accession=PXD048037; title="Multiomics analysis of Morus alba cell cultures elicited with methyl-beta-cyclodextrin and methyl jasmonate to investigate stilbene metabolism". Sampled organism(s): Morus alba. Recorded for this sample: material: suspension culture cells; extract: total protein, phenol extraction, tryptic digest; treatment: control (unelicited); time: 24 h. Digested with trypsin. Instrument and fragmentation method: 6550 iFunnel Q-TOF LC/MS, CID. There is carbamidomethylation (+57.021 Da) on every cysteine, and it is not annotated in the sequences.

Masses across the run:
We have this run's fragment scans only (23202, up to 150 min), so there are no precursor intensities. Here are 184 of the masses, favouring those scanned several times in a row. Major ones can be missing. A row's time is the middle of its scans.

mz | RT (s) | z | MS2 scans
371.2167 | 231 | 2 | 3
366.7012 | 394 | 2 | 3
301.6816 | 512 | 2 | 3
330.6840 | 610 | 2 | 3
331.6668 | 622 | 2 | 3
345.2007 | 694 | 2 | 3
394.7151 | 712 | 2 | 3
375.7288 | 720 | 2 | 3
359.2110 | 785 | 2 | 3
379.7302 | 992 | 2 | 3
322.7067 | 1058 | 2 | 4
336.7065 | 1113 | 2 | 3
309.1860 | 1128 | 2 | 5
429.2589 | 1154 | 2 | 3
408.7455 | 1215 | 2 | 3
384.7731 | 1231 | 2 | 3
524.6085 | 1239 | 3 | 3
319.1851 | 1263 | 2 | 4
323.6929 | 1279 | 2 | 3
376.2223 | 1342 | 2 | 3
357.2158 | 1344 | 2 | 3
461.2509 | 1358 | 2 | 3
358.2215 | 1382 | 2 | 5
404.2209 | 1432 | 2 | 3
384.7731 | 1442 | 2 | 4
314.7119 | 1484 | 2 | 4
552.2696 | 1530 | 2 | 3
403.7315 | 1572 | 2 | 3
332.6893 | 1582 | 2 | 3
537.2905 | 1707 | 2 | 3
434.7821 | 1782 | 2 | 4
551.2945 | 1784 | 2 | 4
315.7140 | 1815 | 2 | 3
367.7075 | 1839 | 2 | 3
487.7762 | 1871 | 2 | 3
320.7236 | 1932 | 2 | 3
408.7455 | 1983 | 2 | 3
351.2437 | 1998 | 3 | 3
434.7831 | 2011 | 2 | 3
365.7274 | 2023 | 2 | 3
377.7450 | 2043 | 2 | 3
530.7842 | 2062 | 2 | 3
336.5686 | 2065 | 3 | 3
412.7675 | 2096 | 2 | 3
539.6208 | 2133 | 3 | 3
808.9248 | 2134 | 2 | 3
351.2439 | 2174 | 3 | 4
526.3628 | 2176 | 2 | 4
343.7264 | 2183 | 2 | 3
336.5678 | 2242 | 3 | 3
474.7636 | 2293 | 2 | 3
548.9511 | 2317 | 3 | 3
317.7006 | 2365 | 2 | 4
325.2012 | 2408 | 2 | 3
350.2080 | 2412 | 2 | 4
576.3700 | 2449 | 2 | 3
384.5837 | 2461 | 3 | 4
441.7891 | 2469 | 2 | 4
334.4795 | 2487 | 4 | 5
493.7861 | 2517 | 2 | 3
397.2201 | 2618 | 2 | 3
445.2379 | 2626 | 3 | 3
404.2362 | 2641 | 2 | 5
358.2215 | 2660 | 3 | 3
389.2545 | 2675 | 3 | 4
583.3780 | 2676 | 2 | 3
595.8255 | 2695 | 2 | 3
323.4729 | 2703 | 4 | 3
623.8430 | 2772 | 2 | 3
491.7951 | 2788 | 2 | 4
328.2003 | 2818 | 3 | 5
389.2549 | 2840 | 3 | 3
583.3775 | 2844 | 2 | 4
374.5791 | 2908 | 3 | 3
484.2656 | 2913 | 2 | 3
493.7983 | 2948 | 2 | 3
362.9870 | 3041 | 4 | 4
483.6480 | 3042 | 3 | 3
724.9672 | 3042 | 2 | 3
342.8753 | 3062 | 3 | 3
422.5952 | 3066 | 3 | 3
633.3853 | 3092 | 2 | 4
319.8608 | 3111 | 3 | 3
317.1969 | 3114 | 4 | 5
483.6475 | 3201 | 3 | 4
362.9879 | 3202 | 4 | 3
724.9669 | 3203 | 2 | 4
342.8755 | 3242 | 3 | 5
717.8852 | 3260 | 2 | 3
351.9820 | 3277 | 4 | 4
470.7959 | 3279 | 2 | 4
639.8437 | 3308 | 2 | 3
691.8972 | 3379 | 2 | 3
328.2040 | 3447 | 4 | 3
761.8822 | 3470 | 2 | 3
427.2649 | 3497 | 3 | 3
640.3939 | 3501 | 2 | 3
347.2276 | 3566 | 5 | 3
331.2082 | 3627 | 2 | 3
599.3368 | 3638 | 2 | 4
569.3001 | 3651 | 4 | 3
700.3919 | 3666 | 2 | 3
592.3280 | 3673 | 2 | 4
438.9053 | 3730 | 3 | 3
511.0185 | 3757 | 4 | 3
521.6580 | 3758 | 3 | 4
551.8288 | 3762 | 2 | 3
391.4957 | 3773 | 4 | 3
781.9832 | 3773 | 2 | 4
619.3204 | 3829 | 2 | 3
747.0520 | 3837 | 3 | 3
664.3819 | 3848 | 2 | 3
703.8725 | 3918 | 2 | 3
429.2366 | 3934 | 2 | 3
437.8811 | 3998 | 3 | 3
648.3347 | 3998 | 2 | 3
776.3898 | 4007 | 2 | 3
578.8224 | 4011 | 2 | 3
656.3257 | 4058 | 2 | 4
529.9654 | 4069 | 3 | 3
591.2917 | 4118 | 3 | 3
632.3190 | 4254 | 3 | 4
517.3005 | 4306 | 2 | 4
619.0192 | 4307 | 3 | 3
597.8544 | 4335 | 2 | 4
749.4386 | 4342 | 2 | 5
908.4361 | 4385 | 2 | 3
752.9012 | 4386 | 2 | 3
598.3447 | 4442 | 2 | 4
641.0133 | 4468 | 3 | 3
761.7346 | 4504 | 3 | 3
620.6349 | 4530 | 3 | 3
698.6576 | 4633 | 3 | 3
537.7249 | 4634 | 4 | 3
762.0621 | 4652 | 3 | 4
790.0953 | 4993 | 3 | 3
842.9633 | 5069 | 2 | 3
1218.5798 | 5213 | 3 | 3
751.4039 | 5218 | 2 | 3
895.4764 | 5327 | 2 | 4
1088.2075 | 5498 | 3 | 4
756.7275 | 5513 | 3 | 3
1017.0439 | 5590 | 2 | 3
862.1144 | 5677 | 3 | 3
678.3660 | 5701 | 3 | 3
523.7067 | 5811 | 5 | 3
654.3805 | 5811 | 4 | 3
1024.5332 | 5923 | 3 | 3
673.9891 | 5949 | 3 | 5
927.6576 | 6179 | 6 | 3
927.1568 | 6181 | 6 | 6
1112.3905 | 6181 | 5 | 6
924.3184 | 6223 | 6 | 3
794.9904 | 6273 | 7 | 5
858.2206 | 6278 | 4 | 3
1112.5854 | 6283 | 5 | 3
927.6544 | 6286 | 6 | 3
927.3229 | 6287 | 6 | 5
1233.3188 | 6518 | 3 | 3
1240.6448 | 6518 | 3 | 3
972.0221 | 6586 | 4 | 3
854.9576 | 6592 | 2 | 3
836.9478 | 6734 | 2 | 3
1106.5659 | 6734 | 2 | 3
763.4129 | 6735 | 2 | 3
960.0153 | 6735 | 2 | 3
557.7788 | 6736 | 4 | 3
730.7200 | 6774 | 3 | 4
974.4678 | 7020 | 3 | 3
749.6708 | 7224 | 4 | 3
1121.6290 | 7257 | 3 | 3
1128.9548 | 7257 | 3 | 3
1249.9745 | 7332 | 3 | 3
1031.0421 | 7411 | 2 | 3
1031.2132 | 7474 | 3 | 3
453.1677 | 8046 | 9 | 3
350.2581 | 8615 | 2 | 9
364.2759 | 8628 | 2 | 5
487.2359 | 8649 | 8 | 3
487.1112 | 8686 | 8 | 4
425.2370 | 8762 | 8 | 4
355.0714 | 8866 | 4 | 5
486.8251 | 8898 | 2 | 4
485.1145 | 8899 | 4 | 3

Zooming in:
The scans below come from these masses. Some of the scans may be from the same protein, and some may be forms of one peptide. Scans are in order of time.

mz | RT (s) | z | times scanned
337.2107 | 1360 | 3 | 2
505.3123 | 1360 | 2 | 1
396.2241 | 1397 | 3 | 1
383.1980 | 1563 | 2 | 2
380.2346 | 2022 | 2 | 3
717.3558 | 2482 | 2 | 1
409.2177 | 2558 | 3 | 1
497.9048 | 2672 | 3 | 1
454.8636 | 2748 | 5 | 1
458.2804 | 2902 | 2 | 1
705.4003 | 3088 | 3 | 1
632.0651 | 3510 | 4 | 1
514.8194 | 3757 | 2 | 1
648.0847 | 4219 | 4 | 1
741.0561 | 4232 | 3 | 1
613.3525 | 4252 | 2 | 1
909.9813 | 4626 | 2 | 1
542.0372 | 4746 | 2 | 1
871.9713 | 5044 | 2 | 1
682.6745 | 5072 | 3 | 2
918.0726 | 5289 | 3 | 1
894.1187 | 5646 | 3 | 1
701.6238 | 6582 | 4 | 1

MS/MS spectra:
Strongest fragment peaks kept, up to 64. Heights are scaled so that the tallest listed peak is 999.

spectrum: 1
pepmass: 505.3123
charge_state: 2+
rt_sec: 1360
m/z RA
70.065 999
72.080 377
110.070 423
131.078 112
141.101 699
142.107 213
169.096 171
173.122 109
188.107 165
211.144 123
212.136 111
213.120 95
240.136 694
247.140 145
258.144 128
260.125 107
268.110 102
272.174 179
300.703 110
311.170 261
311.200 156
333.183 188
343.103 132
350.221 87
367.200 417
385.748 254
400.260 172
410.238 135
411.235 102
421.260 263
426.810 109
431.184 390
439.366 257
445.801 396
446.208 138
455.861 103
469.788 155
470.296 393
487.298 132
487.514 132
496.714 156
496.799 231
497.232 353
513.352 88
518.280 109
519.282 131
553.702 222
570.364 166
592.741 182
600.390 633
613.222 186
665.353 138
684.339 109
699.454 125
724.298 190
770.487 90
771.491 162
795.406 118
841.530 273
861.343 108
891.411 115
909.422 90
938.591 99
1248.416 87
Candidate sequences:
* APAAVSIKPR [confident, 99%]
Source protein: Acetyl-CoA acetyltransferase 1 (AACT1, A0A1D8KVU8, Morus alba)
Peaks accounted for:
70.065 → immonium P
72.080 → immonium V
141.101 → a2
169.096 → b2
212.136 → a3
240.136 → b3
258.144 → internal AVS
272.174 → y2
311.170 → b4
385.748 → y7^2+
400.260 → y3
410.238 → b5
421.260 → y8^2+
469.788 → y9^2+
496.799 → precursor-17^2+
513.352 → y4
600.390 → y5
699.454 → y6
770.487 → y7
841.530 → y8
938.591 → y9

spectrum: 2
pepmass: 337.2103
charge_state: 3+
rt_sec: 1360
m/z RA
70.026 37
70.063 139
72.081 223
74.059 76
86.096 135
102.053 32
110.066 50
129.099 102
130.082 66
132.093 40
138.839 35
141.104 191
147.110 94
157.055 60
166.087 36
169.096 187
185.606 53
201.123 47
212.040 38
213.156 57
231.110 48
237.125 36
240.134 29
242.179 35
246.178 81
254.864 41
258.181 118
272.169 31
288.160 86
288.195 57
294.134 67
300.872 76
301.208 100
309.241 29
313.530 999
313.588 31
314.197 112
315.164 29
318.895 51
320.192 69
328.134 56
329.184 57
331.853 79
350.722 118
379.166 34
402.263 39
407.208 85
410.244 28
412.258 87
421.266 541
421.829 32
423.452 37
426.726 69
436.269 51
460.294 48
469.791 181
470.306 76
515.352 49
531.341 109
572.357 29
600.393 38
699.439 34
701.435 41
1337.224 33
Same neutral mass as scan 1, in a different charge state and at about the same time. The peaks in common include scan 1's b2, b3, b5, y2, y5, y6, y8^2+ and y9^2+.
Candidate sequences:
* APAAVSIKPR [fairly confident, 95%]
Source protein: Acetyl-CoA acetyltransferase 1 (AACT1, A0A1D8KVU8, Morus alba)
Peaks accounted for:
70.063 → immonium P
72.081 → immonium V
86.096 → immonium L/I
141.104 → a2
169.096 → b2
240.134 → b3
272.169 → y2
313.530 → y9^3+
329.184 → internal AAVS
410.244 → b5
412.258 → y8-18^2+
421.266 → y8^2+
469.791 → y9^2+
600.393 → y5
699.439 → y6

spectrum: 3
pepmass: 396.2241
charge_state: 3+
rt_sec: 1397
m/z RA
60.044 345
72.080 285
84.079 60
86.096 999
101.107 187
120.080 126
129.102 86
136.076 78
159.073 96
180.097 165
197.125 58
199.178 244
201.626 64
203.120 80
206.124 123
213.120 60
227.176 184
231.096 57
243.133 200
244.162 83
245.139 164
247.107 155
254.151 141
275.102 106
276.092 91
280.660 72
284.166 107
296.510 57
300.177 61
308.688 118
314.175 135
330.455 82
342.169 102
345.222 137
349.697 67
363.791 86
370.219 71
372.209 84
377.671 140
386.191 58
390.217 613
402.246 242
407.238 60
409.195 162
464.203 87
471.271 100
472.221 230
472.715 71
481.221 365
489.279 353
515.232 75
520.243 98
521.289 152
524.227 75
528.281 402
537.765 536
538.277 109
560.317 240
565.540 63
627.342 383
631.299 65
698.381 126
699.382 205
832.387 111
Candidate sequences:
* KLDGGGVASGGLR [fairly confident, 90%]
Source protein: 3-deoxy-8-phosphooctulonate synthase (A0A089Q605, Morus alba)
Peaks accounted for:
60.044 → immonium S
72.080 → immonium V
86.096 → immonium L/I
101.107 → a1
201.626 → y4^2+
245.139 → y5^2+
280.660 → y6^2+
314.175 → b7^2+
345.222 → y3
349.697 → b8^2+
390.217 → precursor-18^3+
402.246 → y4
471.271 → y5-18
489.279 → y5
528.281 → b6
560.317 → y6
627.342 → b7
698.381 → b8
699.382 → y8-17

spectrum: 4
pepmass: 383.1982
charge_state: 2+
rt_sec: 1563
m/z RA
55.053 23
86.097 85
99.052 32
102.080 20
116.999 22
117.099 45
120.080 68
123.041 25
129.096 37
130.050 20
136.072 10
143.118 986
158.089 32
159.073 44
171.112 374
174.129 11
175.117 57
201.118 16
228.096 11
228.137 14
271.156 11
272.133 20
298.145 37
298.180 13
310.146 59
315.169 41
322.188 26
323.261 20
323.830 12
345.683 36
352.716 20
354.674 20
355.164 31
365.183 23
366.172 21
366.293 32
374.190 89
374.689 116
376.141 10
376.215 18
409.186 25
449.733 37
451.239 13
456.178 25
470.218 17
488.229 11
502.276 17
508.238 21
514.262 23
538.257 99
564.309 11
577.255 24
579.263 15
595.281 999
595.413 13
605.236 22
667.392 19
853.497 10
Candidate sequences:
* GIGSEFR [fairly confident, 85%]
Source protein: a variant or close relative of Cell division cycle protein 48-like protein (L484_024355, W9RWY6, Morus notabilis)
Peaks accounted for:
86.097 → immonium L/I
120.080 → immonium F
143.118 → a2
171.112 → b2
175.117 → y1
228.137 → b3
298.145 → y5^2+
315.169 → b4
322.188 → y2
345.683 → y6-18^2+
374.190 → precursor-18^2+
374.689 → precursor-17^2+
451.239 → y3
538.257 → y4
595.281 → y5

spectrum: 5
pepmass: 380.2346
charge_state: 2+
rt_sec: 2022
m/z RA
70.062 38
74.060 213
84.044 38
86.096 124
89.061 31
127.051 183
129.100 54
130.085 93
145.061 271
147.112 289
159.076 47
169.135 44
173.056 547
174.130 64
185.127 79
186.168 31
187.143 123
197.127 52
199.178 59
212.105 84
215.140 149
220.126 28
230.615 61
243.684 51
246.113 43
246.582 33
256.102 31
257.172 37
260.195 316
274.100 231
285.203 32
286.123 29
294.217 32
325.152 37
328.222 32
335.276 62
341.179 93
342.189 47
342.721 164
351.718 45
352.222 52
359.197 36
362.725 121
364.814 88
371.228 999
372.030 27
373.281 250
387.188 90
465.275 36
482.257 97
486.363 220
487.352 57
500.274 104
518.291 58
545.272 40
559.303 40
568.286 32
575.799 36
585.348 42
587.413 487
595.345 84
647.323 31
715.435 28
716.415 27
Candidate sequences:
* GDTILIK [leaning, 65%]
* SGELLIK [doubtful, 35%]
More than one sequence is compatible with the scan.
Source protein: Cell division cycle protein 48-like protein (L484_024355, W9RWY6, Morus notabilis), if the peptide is right
Peaks accounted for, assuming the first:
74.060 → immonium T
86.096 → immonium L/I
130.085 → y1-17
145.061 → a2
147.112 → y1
173.056 → b2
243.684 → y4^2+
246.113 → a3
260.195 → y2
274.100 → b3
285.203 → y5-18^2+
328.222 → internal TIL
342.721 → y6-18^2+
351.718 → y6^2+
371.228 → precursor-18^2+
373.281 → y3
387.188 → b4
482.257 → b5-18
486.363 → y4
500.274 → b5
587.413 → y5
595.345 → b6-18

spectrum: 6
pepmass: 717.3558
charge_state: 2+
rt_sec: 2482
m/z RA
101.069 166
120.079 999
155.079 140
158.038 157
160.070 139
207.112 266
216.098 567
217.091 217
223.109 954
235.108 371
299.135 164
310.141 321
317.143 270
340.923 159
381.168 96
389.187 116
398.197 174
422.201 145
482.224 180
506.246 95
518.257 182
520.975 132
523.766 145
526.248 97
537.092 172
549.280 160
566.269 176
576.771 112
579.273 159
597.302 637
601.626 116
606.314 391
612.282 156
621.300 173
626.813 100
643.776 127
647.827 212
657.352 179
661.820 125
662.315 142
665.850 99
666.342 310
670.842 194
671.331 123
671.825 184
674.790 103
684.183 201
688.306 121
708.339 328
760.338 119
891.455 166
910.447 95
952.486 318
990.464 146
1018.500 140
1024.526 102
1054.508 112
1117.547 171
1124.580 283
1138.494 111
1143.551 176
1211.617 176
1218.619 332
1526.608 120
Candidate sequences:
* SQTVQLHSATASFG [confident, 99%]
Source protein: Inhibitor I9 domain-containing protein (L484_003889, W9S1E1, Morus notabilis)
Peaks accounted for:
120.079 → immonium F
207.112 → internal SF-28
216.098 → b2
223.109 → y2
235.108 → internal SF
299.135 → b3-18
310.141 → y3
317.143 → b3
389.187 → y8^2+
398.197 → b4-18
482.224 → y5
518.257 → b10-18^2+
597.302 → b12-18^2+
606.314 → b12^2+
657.352 → b6
670.842 → b13-18^2+
671.331 → b13-17^2+
708.339 → precursor-18^2+
952.486 → b9
1018.500 → y10
1117.547 → y11
1124.580 → b11
1211.617 → b12
1218.619 → y12

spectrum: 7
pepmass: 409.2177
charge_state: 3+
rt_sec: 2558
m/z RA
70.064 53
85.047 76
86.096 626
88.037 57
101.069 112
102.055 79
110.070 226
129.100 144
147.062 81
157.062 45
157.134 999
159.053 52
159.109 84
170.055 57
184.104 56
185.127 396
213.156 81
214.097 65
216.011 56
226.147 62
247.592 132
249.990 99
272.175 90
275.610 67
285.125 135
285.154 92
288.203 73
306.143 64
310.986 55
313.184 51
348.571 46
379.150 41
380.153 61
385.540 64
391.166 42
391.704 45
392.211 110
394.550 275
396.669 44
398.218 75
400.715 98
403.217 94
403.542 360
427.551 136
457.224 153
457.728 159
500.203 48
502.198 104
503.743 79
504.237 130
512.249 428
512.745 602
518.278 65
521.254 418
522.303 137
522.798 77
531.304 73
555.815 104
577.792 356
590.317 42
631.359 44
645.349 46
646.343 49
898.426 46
Candidate sequences:
* ALQMHNGWIR [fairly confident, 90%]
Source protein: Protein SEC13-like protein (L484_026263, W9R6B1, Morus notabilis)
Peaks accounted for:
86.096 → immonium L/I
101.069 → immonium Q
110.070 → immonium H
157.134 → a2
185.127 → b2
288.203 → y2
313.184 → b3
391.704 → y6^2+
403.217 → precursor-18^3+
403.542 → precursor-17^3+
457.224 → y7^2+
457.728 → y7^2+ 13C
512.745 → y8-17^2+
521.254 → y8^2+
531.304 → y4
577.792 → y9^2+
645.349 → y5

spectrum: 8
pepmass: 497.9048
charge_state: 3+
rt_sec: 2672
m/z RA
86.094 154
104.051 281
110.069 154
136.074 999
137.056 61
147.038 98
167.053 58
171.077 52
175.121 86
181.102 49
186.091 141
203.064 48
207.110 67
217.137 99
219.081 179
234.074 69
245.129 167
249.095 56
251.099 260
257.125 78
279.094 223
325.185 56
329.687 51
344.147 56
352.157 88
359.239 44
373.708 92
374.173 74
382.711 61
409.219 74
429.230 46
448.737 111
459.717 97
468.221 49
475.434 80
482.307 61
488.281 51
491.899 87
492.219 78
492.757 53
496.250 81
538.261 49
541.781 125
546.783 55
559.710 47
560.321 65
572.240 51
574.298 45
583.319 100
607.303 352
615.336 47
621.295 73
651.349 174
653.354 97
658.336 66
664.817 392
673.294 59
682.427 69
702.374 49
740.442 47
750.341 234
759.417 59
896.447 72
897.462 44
Candidate sequences:
* YDMSVHEAAELAR [confident, 99%]
Source protein: Proteasome subunit beta (L484_005460, W9S0E7, Morus notabilis)
Peaks accounted for:
86.094 → immonium L/I
104.051 → immonium M
110.069 → immonium H
136.074 → immonium Y
175.121 → y1
219.081 → internal MS
251.099 → a2
279.094 → b2
359.239 → y3
448.737 → y8^2+
488.281 → y4
491.899 → precursor-18^3+
492.219 → precursor-17^3+
541.781 → y10^2+
607.303 → y11^2+
664.817 → y12^2+
896.447 → y8

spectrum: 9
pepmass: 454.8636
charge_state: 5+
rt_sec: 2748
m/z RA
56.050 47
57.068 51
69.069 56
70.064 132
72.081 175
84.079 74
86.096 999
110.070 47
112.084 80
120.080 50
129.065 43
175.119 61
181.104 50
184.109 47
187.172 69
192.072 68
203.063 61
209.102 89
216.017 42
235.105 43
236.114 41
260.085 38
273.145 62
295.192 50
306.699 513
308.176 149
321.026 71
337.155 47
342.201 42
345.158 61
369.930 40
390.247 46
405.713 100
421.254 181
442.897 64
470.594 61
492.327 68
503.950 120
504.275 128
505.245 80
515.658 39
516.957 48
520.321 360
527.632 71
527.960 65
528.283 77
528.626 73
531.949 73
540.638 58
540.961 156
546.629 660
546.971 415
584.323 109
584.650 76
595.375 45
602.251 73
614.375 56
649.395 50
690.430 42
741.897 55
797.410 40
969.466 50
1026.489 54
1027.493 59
Candidate sequences:
* AHVIVIGATNRPNSIDPALRR [fairly confident, 90%]
Source protein: Cell division cycle protein 48-like protein (L484_024355, W9RWY6, Morus notabilis)
Peaks accounted for:
70.064 → immonium P
72.081 → immonium V
86.096 → immonium L/I
110.070 → immonium H
129.065 → internal GA
175.119 → y1
209.102 → b2
306.699 → y5^2+
308.176 → b3
421.254 → b4
492.327 → a5
503.950 → y13^3+
520.321 → b5
527.632 → y14^3+
546.629 → y15^3+
584.323 → y16^3+
595.375 → y5-17
690.430 → b7

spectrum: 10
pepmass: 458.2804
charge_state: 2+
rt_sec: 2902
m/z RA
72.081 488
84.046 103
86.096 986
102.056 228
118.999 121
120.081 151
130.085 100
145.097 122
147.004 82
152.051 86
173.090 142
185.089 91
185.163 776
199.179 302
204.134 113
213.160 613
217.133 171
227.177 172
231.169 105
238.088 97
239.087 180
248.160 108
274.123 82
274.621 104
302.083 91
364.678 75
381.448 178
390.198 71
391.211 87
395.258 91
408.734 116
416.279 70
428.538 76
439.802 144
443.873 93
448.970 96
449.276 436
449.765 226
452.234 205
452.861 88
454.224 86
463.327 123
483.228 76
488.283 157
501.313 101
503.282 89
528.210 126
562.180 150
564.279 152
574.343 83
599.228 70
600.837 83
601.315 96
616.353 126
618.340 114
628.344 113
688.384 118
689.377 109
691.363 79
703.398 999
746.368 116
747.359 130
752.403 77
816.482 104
Candidate sequences:
* VLSLLGGEK [tentative, 45%]
Source protein: ribonuclease Z (L484_026248, W9R696, Morus notabilis), if the peptide is right
Peaks accounted for:
72.081 → immonium V
84.046 → immonium E-18
86.096 → immonium L/I
102.056 → immonium E
130.085 → y1-17
185.163 → a2
199.179 → internal LL-28
213.160 → b2
227.177 → internal LL
390.198 → y4
449.276 → precursor-18^2+
449.765 → precursor-17^2+
503.282 → y5
703.398 → y7
816.482 → y8

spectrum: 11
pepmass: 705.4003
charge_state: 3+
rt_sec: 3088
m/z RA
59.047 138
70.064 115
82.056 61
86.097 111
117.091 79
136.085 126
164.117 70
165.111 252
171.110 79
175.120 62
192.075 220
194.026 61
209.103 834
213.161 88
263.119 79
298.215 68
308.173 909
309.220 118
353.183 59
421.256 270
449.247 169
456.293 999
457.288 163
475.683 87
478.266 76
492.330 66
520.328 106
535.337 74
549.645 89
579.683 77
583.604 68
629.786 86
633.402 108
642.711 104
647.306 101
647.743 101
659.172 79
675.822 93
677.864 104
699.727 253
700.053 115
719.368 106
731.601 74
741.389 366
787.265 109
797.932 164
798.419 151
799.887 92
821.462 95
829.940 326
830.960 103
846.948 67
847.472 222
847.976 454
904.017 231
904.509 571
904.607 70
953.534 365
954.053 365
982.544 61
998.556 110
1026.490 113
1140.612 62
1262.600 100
Against scan 9, this peptide measures about 156.10 Da lighter. The peaks in common include that scan's b2, b3, b4, b5 and y1.
Candidate sequences:
* AHVIVIGATNRPNSIDPALR [fairly confident, 90%]
Source protein: Cell division cycle protein 48-like protein (L484_024355, W9RWY6, Morus notabilis)
Peaks accounted for:
70.064 → immonium P
86.097 → immonium L/I
175.120 → y1
209.103 → b2
213.161 → internal VI
308.173 → b3
421.256 → b4
456.293 → y4
492.330 → a5
520.328 → b5
633.402 → b6
699.727 → precursor-17^3+
741.389 → y14^2+
797.932 → y15^2+
829.940 → b16^2+
847.472 → y16^2+
904.017 → y17^2+
953.534 → y18^2+
982.544 → y9

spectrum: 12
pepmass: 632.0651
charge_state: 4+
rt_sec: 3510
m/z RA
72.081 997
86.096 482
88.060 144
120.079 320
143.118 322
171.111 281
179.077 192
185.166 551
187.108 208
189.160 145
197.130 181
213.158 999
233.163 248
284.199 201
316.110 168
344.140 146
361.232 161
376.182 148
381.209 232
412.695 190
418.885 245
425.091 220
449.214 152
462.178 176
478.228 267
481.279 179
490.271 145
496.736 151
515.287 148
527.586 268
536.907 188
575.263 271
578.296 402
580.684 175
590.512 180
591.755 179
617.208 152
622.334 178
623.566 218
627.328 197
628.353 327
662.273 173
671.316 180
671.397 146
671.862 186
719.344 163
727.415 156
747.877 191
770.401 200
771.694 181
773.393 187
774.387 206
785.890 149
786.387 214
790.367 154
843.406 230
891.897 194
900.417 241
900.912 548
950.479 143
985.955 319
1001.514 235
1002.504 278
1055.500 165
Candidate sequences:
* LVVDEAVNDDNSVVSLHPNTMEK [fairly confident, 90%]
Source protein: a variant or close relative of Cell division cycle protein 48-like protein (L484_024355, W9RWY6, Morus notabilis)
Peaks accounted for:
72.081 → immonium V
86.096 → immonium L/I
185.166 → a2
213.158 → b2
418.885 → y11^3+
578.296 → y10^2+
627.328 → b6
719.344 → y6
771.694 → y21^3+
785.890 → y14^2+
786.387 → y14^2+ 13C
843.406 → y15^2+
891.897 → y16-17^2+
900.417 → y16^2+

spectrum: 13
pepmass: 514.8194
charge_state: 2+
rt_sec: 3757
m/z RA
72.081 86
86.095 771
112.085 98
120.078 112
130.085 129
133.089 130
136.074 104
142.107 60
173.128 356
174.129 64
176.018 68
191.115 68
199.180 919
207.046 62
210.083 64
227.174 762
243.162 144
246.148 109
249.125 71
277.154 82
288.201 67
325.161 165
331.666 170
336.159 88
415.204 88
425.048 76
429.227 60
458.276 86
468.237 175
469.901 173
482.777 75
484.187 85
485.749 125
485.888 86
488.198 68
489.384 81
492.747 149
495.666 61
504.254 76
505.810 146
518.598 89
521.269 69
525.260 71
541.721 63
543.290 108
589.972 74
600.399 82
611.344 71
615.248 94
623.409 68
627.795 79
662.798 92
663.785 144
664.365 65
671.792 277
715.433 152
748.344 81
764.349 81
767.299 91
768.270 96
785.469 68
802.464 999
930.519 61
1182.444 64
Candidate sequences:
* LISDIGAVLK [doubtful, 35%]
Source protein: Glutamate decarboxylase (L484_025123, W9RAV1, Morus notabilis), if the peptide is right
Peaks accounted for:
72.081 → immonium V
86.095 → immonium L/I
130.085 → y1-17
199.180 → a2
227.174 → b2
429.227 → b4
458.276 → y9^2+
505.810 → precursor-18^2+
600.399 → y6
715.433 → y7
802.464 → y8

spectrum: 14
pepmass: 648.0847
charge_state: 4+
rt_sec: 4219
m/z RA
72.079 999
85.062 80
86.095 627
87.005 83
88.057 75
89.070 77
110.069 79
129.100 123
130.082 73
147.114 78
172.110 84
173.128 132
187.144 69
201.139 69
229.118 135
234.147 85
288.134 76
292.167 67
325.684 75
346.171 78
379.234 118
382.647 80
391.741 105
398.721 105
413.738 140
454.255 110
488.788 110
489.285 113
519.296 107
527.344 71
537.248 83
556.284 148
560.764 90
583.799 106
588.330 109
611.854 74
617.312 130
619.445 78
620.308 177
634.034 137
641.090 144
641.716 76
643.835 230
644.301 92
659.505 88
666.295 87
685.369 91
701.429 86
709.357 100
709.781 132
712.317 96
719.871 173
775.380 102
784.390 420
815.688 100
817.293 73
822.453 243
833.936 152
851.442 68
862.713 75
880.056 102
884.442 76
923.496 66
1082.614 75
Candidate sequences:
* FEHPVVLTVEAQAEHVGDLGGGLSK [fairly confident, 90%]
Source protein: YbaK/aminoacyl-tRNA synthetase-associated domain-containing protein (L484_020173, W9QVS0, Morus notabilis)
Peaks accounted for:
72.079 → immonium V
86.095 → immonium L/I
110.069 → immonium H
147.114 → y1
229.118 → internal VE
234.147 → y2
556.284 → y17^3+
620.308 → y13^2+
643.835 → precursor-17^4+
709.357 → b6
719.871 → y15^2+
775.380 → y16-18^2+
784.390 → y16^2+
822.453 → b7
833.936 → y17^2+
884.442 → y18^2+
923.496 → b8

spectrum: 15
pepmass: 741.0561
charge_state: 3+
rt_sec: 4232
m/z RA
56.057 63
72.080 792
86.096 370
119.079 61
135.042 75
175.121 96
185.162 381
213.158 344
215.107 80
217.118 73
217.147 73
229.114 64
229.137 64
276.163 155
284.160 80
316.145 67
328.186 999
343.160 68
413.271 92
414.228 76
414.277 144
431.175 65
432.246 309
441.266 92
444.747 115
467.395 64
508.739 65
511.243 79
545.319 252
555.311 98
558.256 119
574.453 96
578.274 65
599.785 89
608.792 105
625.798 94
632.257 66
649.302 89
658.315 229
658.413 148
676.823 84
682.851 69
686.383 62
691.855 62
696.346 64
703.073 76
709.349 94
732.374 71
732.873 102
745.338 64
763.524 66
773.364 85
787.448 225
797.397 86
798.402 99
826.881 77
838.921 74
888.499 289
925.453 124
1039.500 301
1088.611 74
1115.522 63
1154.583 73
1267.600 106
Candidate sequences:
* VDTDSNISTTVTVTEILPSTK [confident, 99%]
Source protein: Mitochondrial outer membrane protein porin 2 (L484_009397, W9RIY9, Morus notabilis)
Peaks accounted for:
72.080 → immonium V
86.096 → immonium L/I
215.107 → b2
316.145 → b3
414.228 → y4-18
431.175 → b4
432.246 → y4
444.747 → y8^2+
545.319 → y5
632.257 → b6
658.413 → y6
686.383 → y13-18^2+
745.338 → b7
787.448 → y7
888.499 → y8
1088.611 → y10
1115.522 → b11-18
Likely co-fragmented peptide: VLDINGATCFLTR, 2+, precursor 740.39. Ions: b2 213.158, y2 276.163, b3 328.186, b4 441.266, b5 555.311, y5 696.346, y6 797.397, y8 925.453, y9 1039.500, y11 1267.600

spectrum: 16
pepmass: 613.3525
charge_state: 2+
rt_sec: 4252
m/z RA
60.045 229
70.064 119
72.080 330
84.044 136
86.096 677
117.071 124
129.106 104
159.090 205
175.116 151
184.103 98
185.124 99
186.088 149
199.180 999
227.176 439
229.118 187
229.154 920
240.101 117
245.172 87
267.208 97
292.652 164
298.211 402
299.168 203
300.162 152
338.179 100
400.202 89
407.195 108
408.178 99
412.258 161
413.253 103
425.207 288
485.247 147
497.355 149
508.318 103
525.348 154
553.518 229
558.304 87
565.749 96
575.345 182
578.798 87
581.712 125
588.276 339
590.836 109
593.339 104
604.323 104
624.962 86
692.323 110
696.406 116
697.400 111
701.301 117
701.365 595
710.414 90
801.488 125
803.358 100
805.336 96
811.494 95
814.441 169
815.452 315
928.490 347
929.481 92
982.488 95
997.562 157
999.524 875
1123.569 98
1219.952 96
Candidate sequences:
* LLANILYSYR [confident, 99%]
Source protein: Proteasome subunit beta (L484_005460, W9S0E7, Morus notabilis)
Peaks accounted for:
60.045 → immonium S
86.096 → immonium L/I
175.116 → y1
186.088 → internal AN
199.180 → a2
227.176 → b2
298.211 → b3
299.168 → internal LAN
338.179 → y2
412.258 → b4
425.207 → y3
508.318 → b5-17
525.348 → b5
588.276 → y4
701.365 → y5
801.488 → b7
814.441 → y6
928.490 → y7
982.488 → y8-17
999.524 → y8

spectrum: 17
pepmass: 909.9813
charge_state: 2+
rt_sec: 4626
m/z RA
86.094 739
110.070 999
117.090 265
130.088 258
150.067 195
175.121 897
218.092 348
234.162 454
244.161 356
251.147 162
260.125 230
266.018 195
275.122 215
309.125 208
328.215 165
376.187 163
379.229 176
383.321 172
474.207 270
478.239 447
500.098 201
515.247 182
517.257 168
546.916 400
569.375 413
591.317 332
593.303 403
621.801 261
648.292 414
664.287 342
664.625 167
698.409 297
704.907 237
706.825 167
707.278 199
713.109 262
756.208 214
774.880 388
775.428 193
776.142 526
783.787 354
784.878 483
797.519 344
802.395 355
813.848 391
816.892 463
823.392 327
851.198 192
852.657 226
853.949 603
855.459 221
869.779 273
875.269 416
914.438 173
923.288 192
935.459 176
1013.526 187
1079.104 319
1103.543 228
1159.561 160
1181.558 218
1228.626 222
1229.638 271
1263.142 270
Candidate sequences:
* (ac)-AGIGHITQDWEPVVVR [fairly confident, 90%]
Source protein: Multiprotein-bridging factor 1a (L484_010357, W9RNQ5, Morus notabilis)
Peaks accounted for:
86.094 → immonium L/I
110.070 → immonium H
175.121 → y1
478.239 → b5
569.375 → y5
591.317 → b6
698.409 → y6
935.459 → b9
1103.543 → b10-18
1228.626 → y10
1229.638 → y10 13C

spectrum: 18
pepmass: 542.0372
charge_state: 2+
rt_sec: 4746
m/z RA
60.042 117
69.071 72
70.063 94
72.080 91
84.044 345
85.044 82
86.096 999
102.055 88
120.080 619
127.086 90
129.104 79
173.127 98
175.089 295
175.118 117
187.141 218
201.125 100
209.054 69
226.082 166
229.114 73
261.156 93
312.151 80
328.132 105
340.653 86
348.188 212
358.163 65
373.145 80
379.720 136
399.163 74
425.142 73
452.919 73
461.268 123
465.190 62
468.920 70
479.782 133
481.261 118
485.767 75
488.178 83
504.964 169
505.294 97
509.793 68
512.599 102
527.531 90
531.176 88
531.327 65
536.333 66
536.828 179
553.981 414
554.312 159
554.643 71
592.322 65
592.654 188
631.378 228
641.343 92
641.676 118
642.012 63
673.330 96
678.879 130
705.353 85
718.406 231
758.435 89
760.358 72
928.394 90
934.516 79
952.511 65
Candidate sequences: unknown

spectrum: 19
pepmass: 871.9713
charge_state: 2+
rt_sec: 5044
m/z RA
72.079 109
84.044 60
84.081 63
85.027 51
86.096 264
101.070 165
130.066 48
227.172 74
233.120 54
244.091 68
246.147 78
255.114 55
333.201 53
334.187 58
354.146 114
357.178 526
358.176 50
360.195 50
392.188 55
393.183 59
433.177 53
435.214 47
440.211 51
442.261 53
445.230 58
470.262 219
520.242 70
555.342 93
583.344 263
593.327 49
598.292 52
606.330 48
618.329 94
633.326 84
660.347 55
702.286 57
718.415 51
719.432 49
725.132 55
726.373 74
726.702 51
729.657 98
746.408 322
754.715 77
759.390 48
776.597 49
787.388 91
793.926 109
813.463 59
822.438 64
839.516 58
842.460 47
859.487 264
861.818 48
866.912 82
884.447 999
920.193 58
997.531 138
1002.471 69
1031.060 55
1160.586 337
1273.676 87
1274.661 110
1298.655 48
Candidate sequences:
* LDQLIYIPLPDEASR [fairly confident, 90%]
Source protein: a variant or close relative of Cell division cycle protein 48-like protein (L484_024355, W9RWY6, Morus notabilis)
Peaks accounted for:
84.044 → immonium E-18
86.096 → immonium L/I
101.070 → immonium Q
244.091 → internal DQ
357.178 → b3
470.262 → b4
583.344 → b5
718.415 → a6
746.408 → b6
787.388 → y7
842.460 → b7-17
859.487 → b7
884.447 → y8
997.531 → y9
1160.586 → y10
1273.676 → y11

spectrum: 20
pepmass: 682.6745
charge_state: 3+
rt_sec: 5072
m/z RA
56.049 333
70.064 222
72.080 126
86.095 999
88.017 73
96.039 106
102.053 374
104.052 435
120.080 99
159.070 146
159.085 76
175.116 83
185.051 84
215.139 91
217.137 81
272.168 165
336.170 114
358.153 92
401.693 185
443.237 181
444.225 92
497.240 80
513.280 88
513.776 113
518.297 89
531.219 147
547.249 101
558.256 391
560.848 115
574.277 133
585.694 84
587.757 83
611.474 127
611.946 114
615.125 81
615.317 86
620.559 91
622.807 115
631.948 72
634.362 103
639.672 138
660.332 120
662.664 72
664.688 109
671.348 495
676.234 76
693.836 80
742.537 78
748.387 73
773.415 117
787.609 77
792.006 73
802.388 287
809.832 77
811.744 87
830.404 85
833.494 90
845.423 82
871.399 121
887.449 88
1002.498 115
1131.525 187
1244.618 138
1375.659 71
Candidate sequences:
* EAAFQIINDELMLDGNPR [confident, 98%]
Source protein: a variant or close relative of Glutamate decarboxylase (L484_025123, W9RAV1, Morus notabilis)
Peaks accounted for:
70.064 → immonium P
86.095 → immonium L/I
102.053 → a1
104.052 → immonium M
120.080 → immonium F
175.116 → y1
272.168 → y2
401.693 → y7^2+
443.237 → y4
547.249 → b5
558.256 → y5
660.332 → b6
671.348 → y6
693.836 → y12^2+
773.415 → b7
802.388 → y7
887.449 → b8
1002.498 → b9
1131.525 → b10
1244.618 → b11
1375.659 → b12

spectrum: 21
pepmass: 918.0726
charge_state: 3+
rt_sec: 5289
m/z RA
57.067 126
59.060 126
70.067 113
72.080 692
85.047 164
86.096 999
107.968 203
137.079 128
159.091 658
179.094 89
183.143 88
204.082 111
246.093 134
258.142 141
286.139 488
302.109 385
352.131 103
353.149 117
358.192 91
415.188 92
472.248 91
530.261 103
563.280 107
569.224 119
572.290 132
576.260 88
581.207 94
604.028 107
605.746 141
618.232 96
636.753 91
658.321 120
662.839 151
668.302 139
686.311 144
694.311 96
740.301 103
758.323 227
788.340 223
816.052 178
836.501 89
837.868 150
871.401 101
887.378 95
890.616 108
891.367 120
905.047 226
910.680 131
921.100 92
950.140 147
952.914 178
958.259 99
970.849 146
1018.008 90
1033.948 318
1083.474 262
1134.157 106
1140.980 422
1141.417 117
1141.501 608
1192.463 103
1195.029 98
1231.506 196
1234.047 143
Candidate sequences:
* DGLWDVYNDVGMGVCAEICAENHK [fairly confident, 90%]
Source protein: Acetyl-CoA acetyltransferase 1 (AACT1, A0A1D8KVU8, Morus alba)
Peaks accounted for:
72.080 → immonium V
86.096 → immonium L/I
159.091 → immonium W
258.142 → a3
286.139 → b3
658.321 → a6
668.302 → b6-18
686.311 → b6
694.311 → y12^2+
740.301 → y6-18
758.323 → y6
788.340 → y14^2+
837.868 → y15^2+
871.401 → y7
1033.948 → y18^2+
1083.474 → y19^2+
1140.980 → y20^2+
1231.506 → y10
1234.047 → y21^2+

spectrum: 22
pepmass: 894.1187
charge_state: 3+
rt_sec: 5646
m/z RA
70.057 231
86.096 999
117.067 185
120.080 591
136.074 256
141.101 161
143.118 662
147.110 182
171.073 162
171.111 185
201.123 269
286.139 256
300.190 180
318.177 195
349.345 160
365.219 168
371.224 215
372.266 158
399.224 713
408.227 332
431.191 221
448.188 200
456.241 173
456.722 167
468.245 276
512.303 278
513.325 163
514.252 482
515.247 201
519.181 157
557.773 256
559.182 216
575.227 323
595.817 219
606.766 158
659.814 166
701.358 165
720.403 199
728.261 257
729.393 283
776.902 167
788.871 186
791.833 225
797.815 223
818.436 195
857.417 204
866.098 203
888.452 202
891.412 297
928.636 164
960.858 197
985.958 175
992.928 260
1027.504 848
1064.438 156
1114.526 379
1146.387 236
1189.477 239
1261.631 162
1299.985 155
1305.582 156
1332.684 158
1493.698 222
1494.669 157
Candidate sequences:
* AVDLLYDTALISSGFSPDSPAELGNK [fairly confident, 90%]
Source protein: Endoplasmin-like protein (L484_026500, W9QZ15, Morus notabilis)
Peaks accounted for:
86.096 → immonium L/I
120.080 → immonium F
136.074 → immonium Y
143.118 → a2
147.110 → y1
171.111 → b2
201.123 → internal IS
286.139 → b3
318.177 → y3
399.224 → b4
456.722 → y9-18^2+
468.245 → internal PAELG
512.303 → b5
514.252 → y10^2+
557.773 → y11^2+
659.814 → y13^2+
888.452 → precursor-17^3+
1027.504 → y10
1114.526 → y11
1261.631 → y12

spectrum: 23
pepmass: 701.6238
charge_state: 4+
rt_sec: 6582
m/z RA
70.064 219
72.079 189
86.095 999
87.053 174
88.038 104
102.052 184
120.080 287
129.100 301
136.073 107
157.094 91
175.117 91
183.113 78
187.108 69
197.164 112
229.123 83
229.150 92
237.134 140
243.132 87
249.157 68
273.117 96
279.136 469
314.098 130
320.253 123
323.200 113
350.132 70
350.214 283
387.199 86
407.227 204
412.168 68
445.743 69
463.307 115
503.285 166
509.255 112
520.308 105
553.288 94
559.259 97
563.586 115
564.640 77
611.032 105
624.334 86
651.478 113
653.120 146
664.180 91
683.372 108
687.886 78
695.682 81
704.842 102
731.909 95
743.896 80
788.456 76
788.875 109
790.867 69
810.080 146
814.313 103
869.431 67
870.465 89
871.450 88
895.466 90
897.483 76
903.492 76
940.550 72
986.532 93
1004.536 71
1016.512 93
Candidate sequences:
* VHILPIDDTIEGVTGNLFDAYLKPY [confident, 99%]
Source protein: Cell division cycle protein 48-like protein (L484_024355, W9RWY6, Morus notabilis)
Peaks accounted for:
70.064 → immonium P
72.079 → immonium V
86.095 → immonium L/I
88.038 → immonium D
120.080 → immonium F
136.073 → immonium Y
237.134 → b2
243.132 → internal IE
273.117 → internal TGN
279.136 → y2
350.132 → internal DAY
350.214 → b3
407.227 → y3
463.307 → b4
503.285 → y4-17
520.308 → y4
683.372 → y5
788.456 → b7
869.431 → y7
903.492 → b8
986.532 → b9-18
1004.536 → b9
1016.512 → y8

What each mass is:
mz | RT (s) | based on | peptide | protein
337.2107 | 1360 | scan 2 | APAAVSIKPR | AACT1
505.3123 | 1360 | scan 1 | APAAVSIKPR | AACT1
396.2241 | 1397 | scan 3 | KLDGGGVASGGLR | 3-deoxy-8-phosphooctulonate synthase (A0A089Q605)
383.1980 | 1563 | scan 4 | GIGSEFR | a variant or close relative of Cell division cycle protein 48-like protein (W9RWY6)
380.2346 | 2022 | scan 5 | GDTILIK (uncertain) | Cell division cycle protein 48-like protein (W9RWY6), if the peptide is right
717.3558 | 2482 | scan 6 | SQTVQLHSATASFG | Inhibitor I9 domain-containing protein (W9S1E1)
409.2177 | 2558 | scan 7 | ALQMHNGWIR | Protein SEC13-like protein (W9R6B1)
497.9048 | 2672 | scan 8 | YDMSVHEAAELAR | Proteasome subunit beta (W9S0E7)
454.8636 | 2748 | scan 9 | AHVIVIGATNRPNSIDPALRR | Cell division cycle protein 48-like protein (W9RWY6)
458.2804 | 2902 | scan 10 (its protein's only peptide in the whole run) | VLSLLGGEK (only a guess) | ribonuclease Z (W9R696), if the peptide is right (rests on one peptide)
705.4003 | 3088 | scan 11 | AHVIVIGATNRPNSIDPALR | Cell division cycle protein 48-like protein (W9RWY6)
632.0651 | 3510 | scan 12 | LVVDEAVNDDNSVVSLHPNTMEK | a variant or close relative of Cell division cycle protein 48-like protein (W9RWY6)
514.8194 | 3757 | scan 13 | LISDIGAVLK (only a guess) | Glutamate decarboxylase (W9RAV1), if the peptide is right
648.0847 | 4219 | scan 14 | FEHPVVLTVEAQAEHVGDLGGGLSK | YbaK/aminoacyl-tRNA synthetase-associated domain-containing protein (W9QVS0)
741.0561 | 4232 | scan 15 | VDTDSNISTTVTVTEILPSTK | Mitochondrial outer membrane protein porin 2 (W9RIY9)
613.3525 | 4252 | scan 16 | LLANILYSYR | Proteasome subunit beta (W9S0E7)
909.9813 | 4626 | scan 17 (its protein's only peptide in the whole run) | (ac)-AGIGHITQDWEPVVVR | Multiprotein-bridging factor 1a (W9RNQ5) (rests on one peptide)
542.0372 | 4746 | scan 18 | unlabelled | -
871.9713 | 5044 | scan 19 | LDQLIYIPLPDEASR | a variant or close relative of Cell division cycle protein 48-like protein (W9RWY6)
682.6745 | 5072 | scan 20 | EAAFQIINDELMLDGNPR | a variant or close relative of Glutamate decarboxylase (W9RAV1)
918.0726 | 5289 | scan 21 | DGLWDVYNDVGMGVCAEICAENHK | AACT1
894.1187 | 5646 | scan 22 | AVDLLYDTALISSGFSPDSPAELGNK | Endoplasmin-like protein (W9QZ15)
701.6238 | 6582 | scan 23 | VHILPIDDTIEGVTGNLFDAYLKPY | Cell division cycle protein 48-like protein (W9RWY6)

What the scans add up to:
- Scans 1, 2 and 21: 2 peptides of Acetyl-CoA acetyltransferase 1 (AACT1, A0A1D8KVU8, Morus alba). These scans cover residues 2-11 and 155-178 of its 403 residues.
- Scans 4, 9, 11, 12, 19 and 23: 6 peptides of Cell division cycle protein 48-like protein (L484_024355, W9RWY6, Morus notabilis) or of its close relatives. Scan 5 may belong here too.
- Scans 8 and 16: 2 peptides of Proteasome subunit beta (L484_005460, W9S0E7, Morus notabilis). These scans cover residues 137-146 and 200-212 of its 272 residues.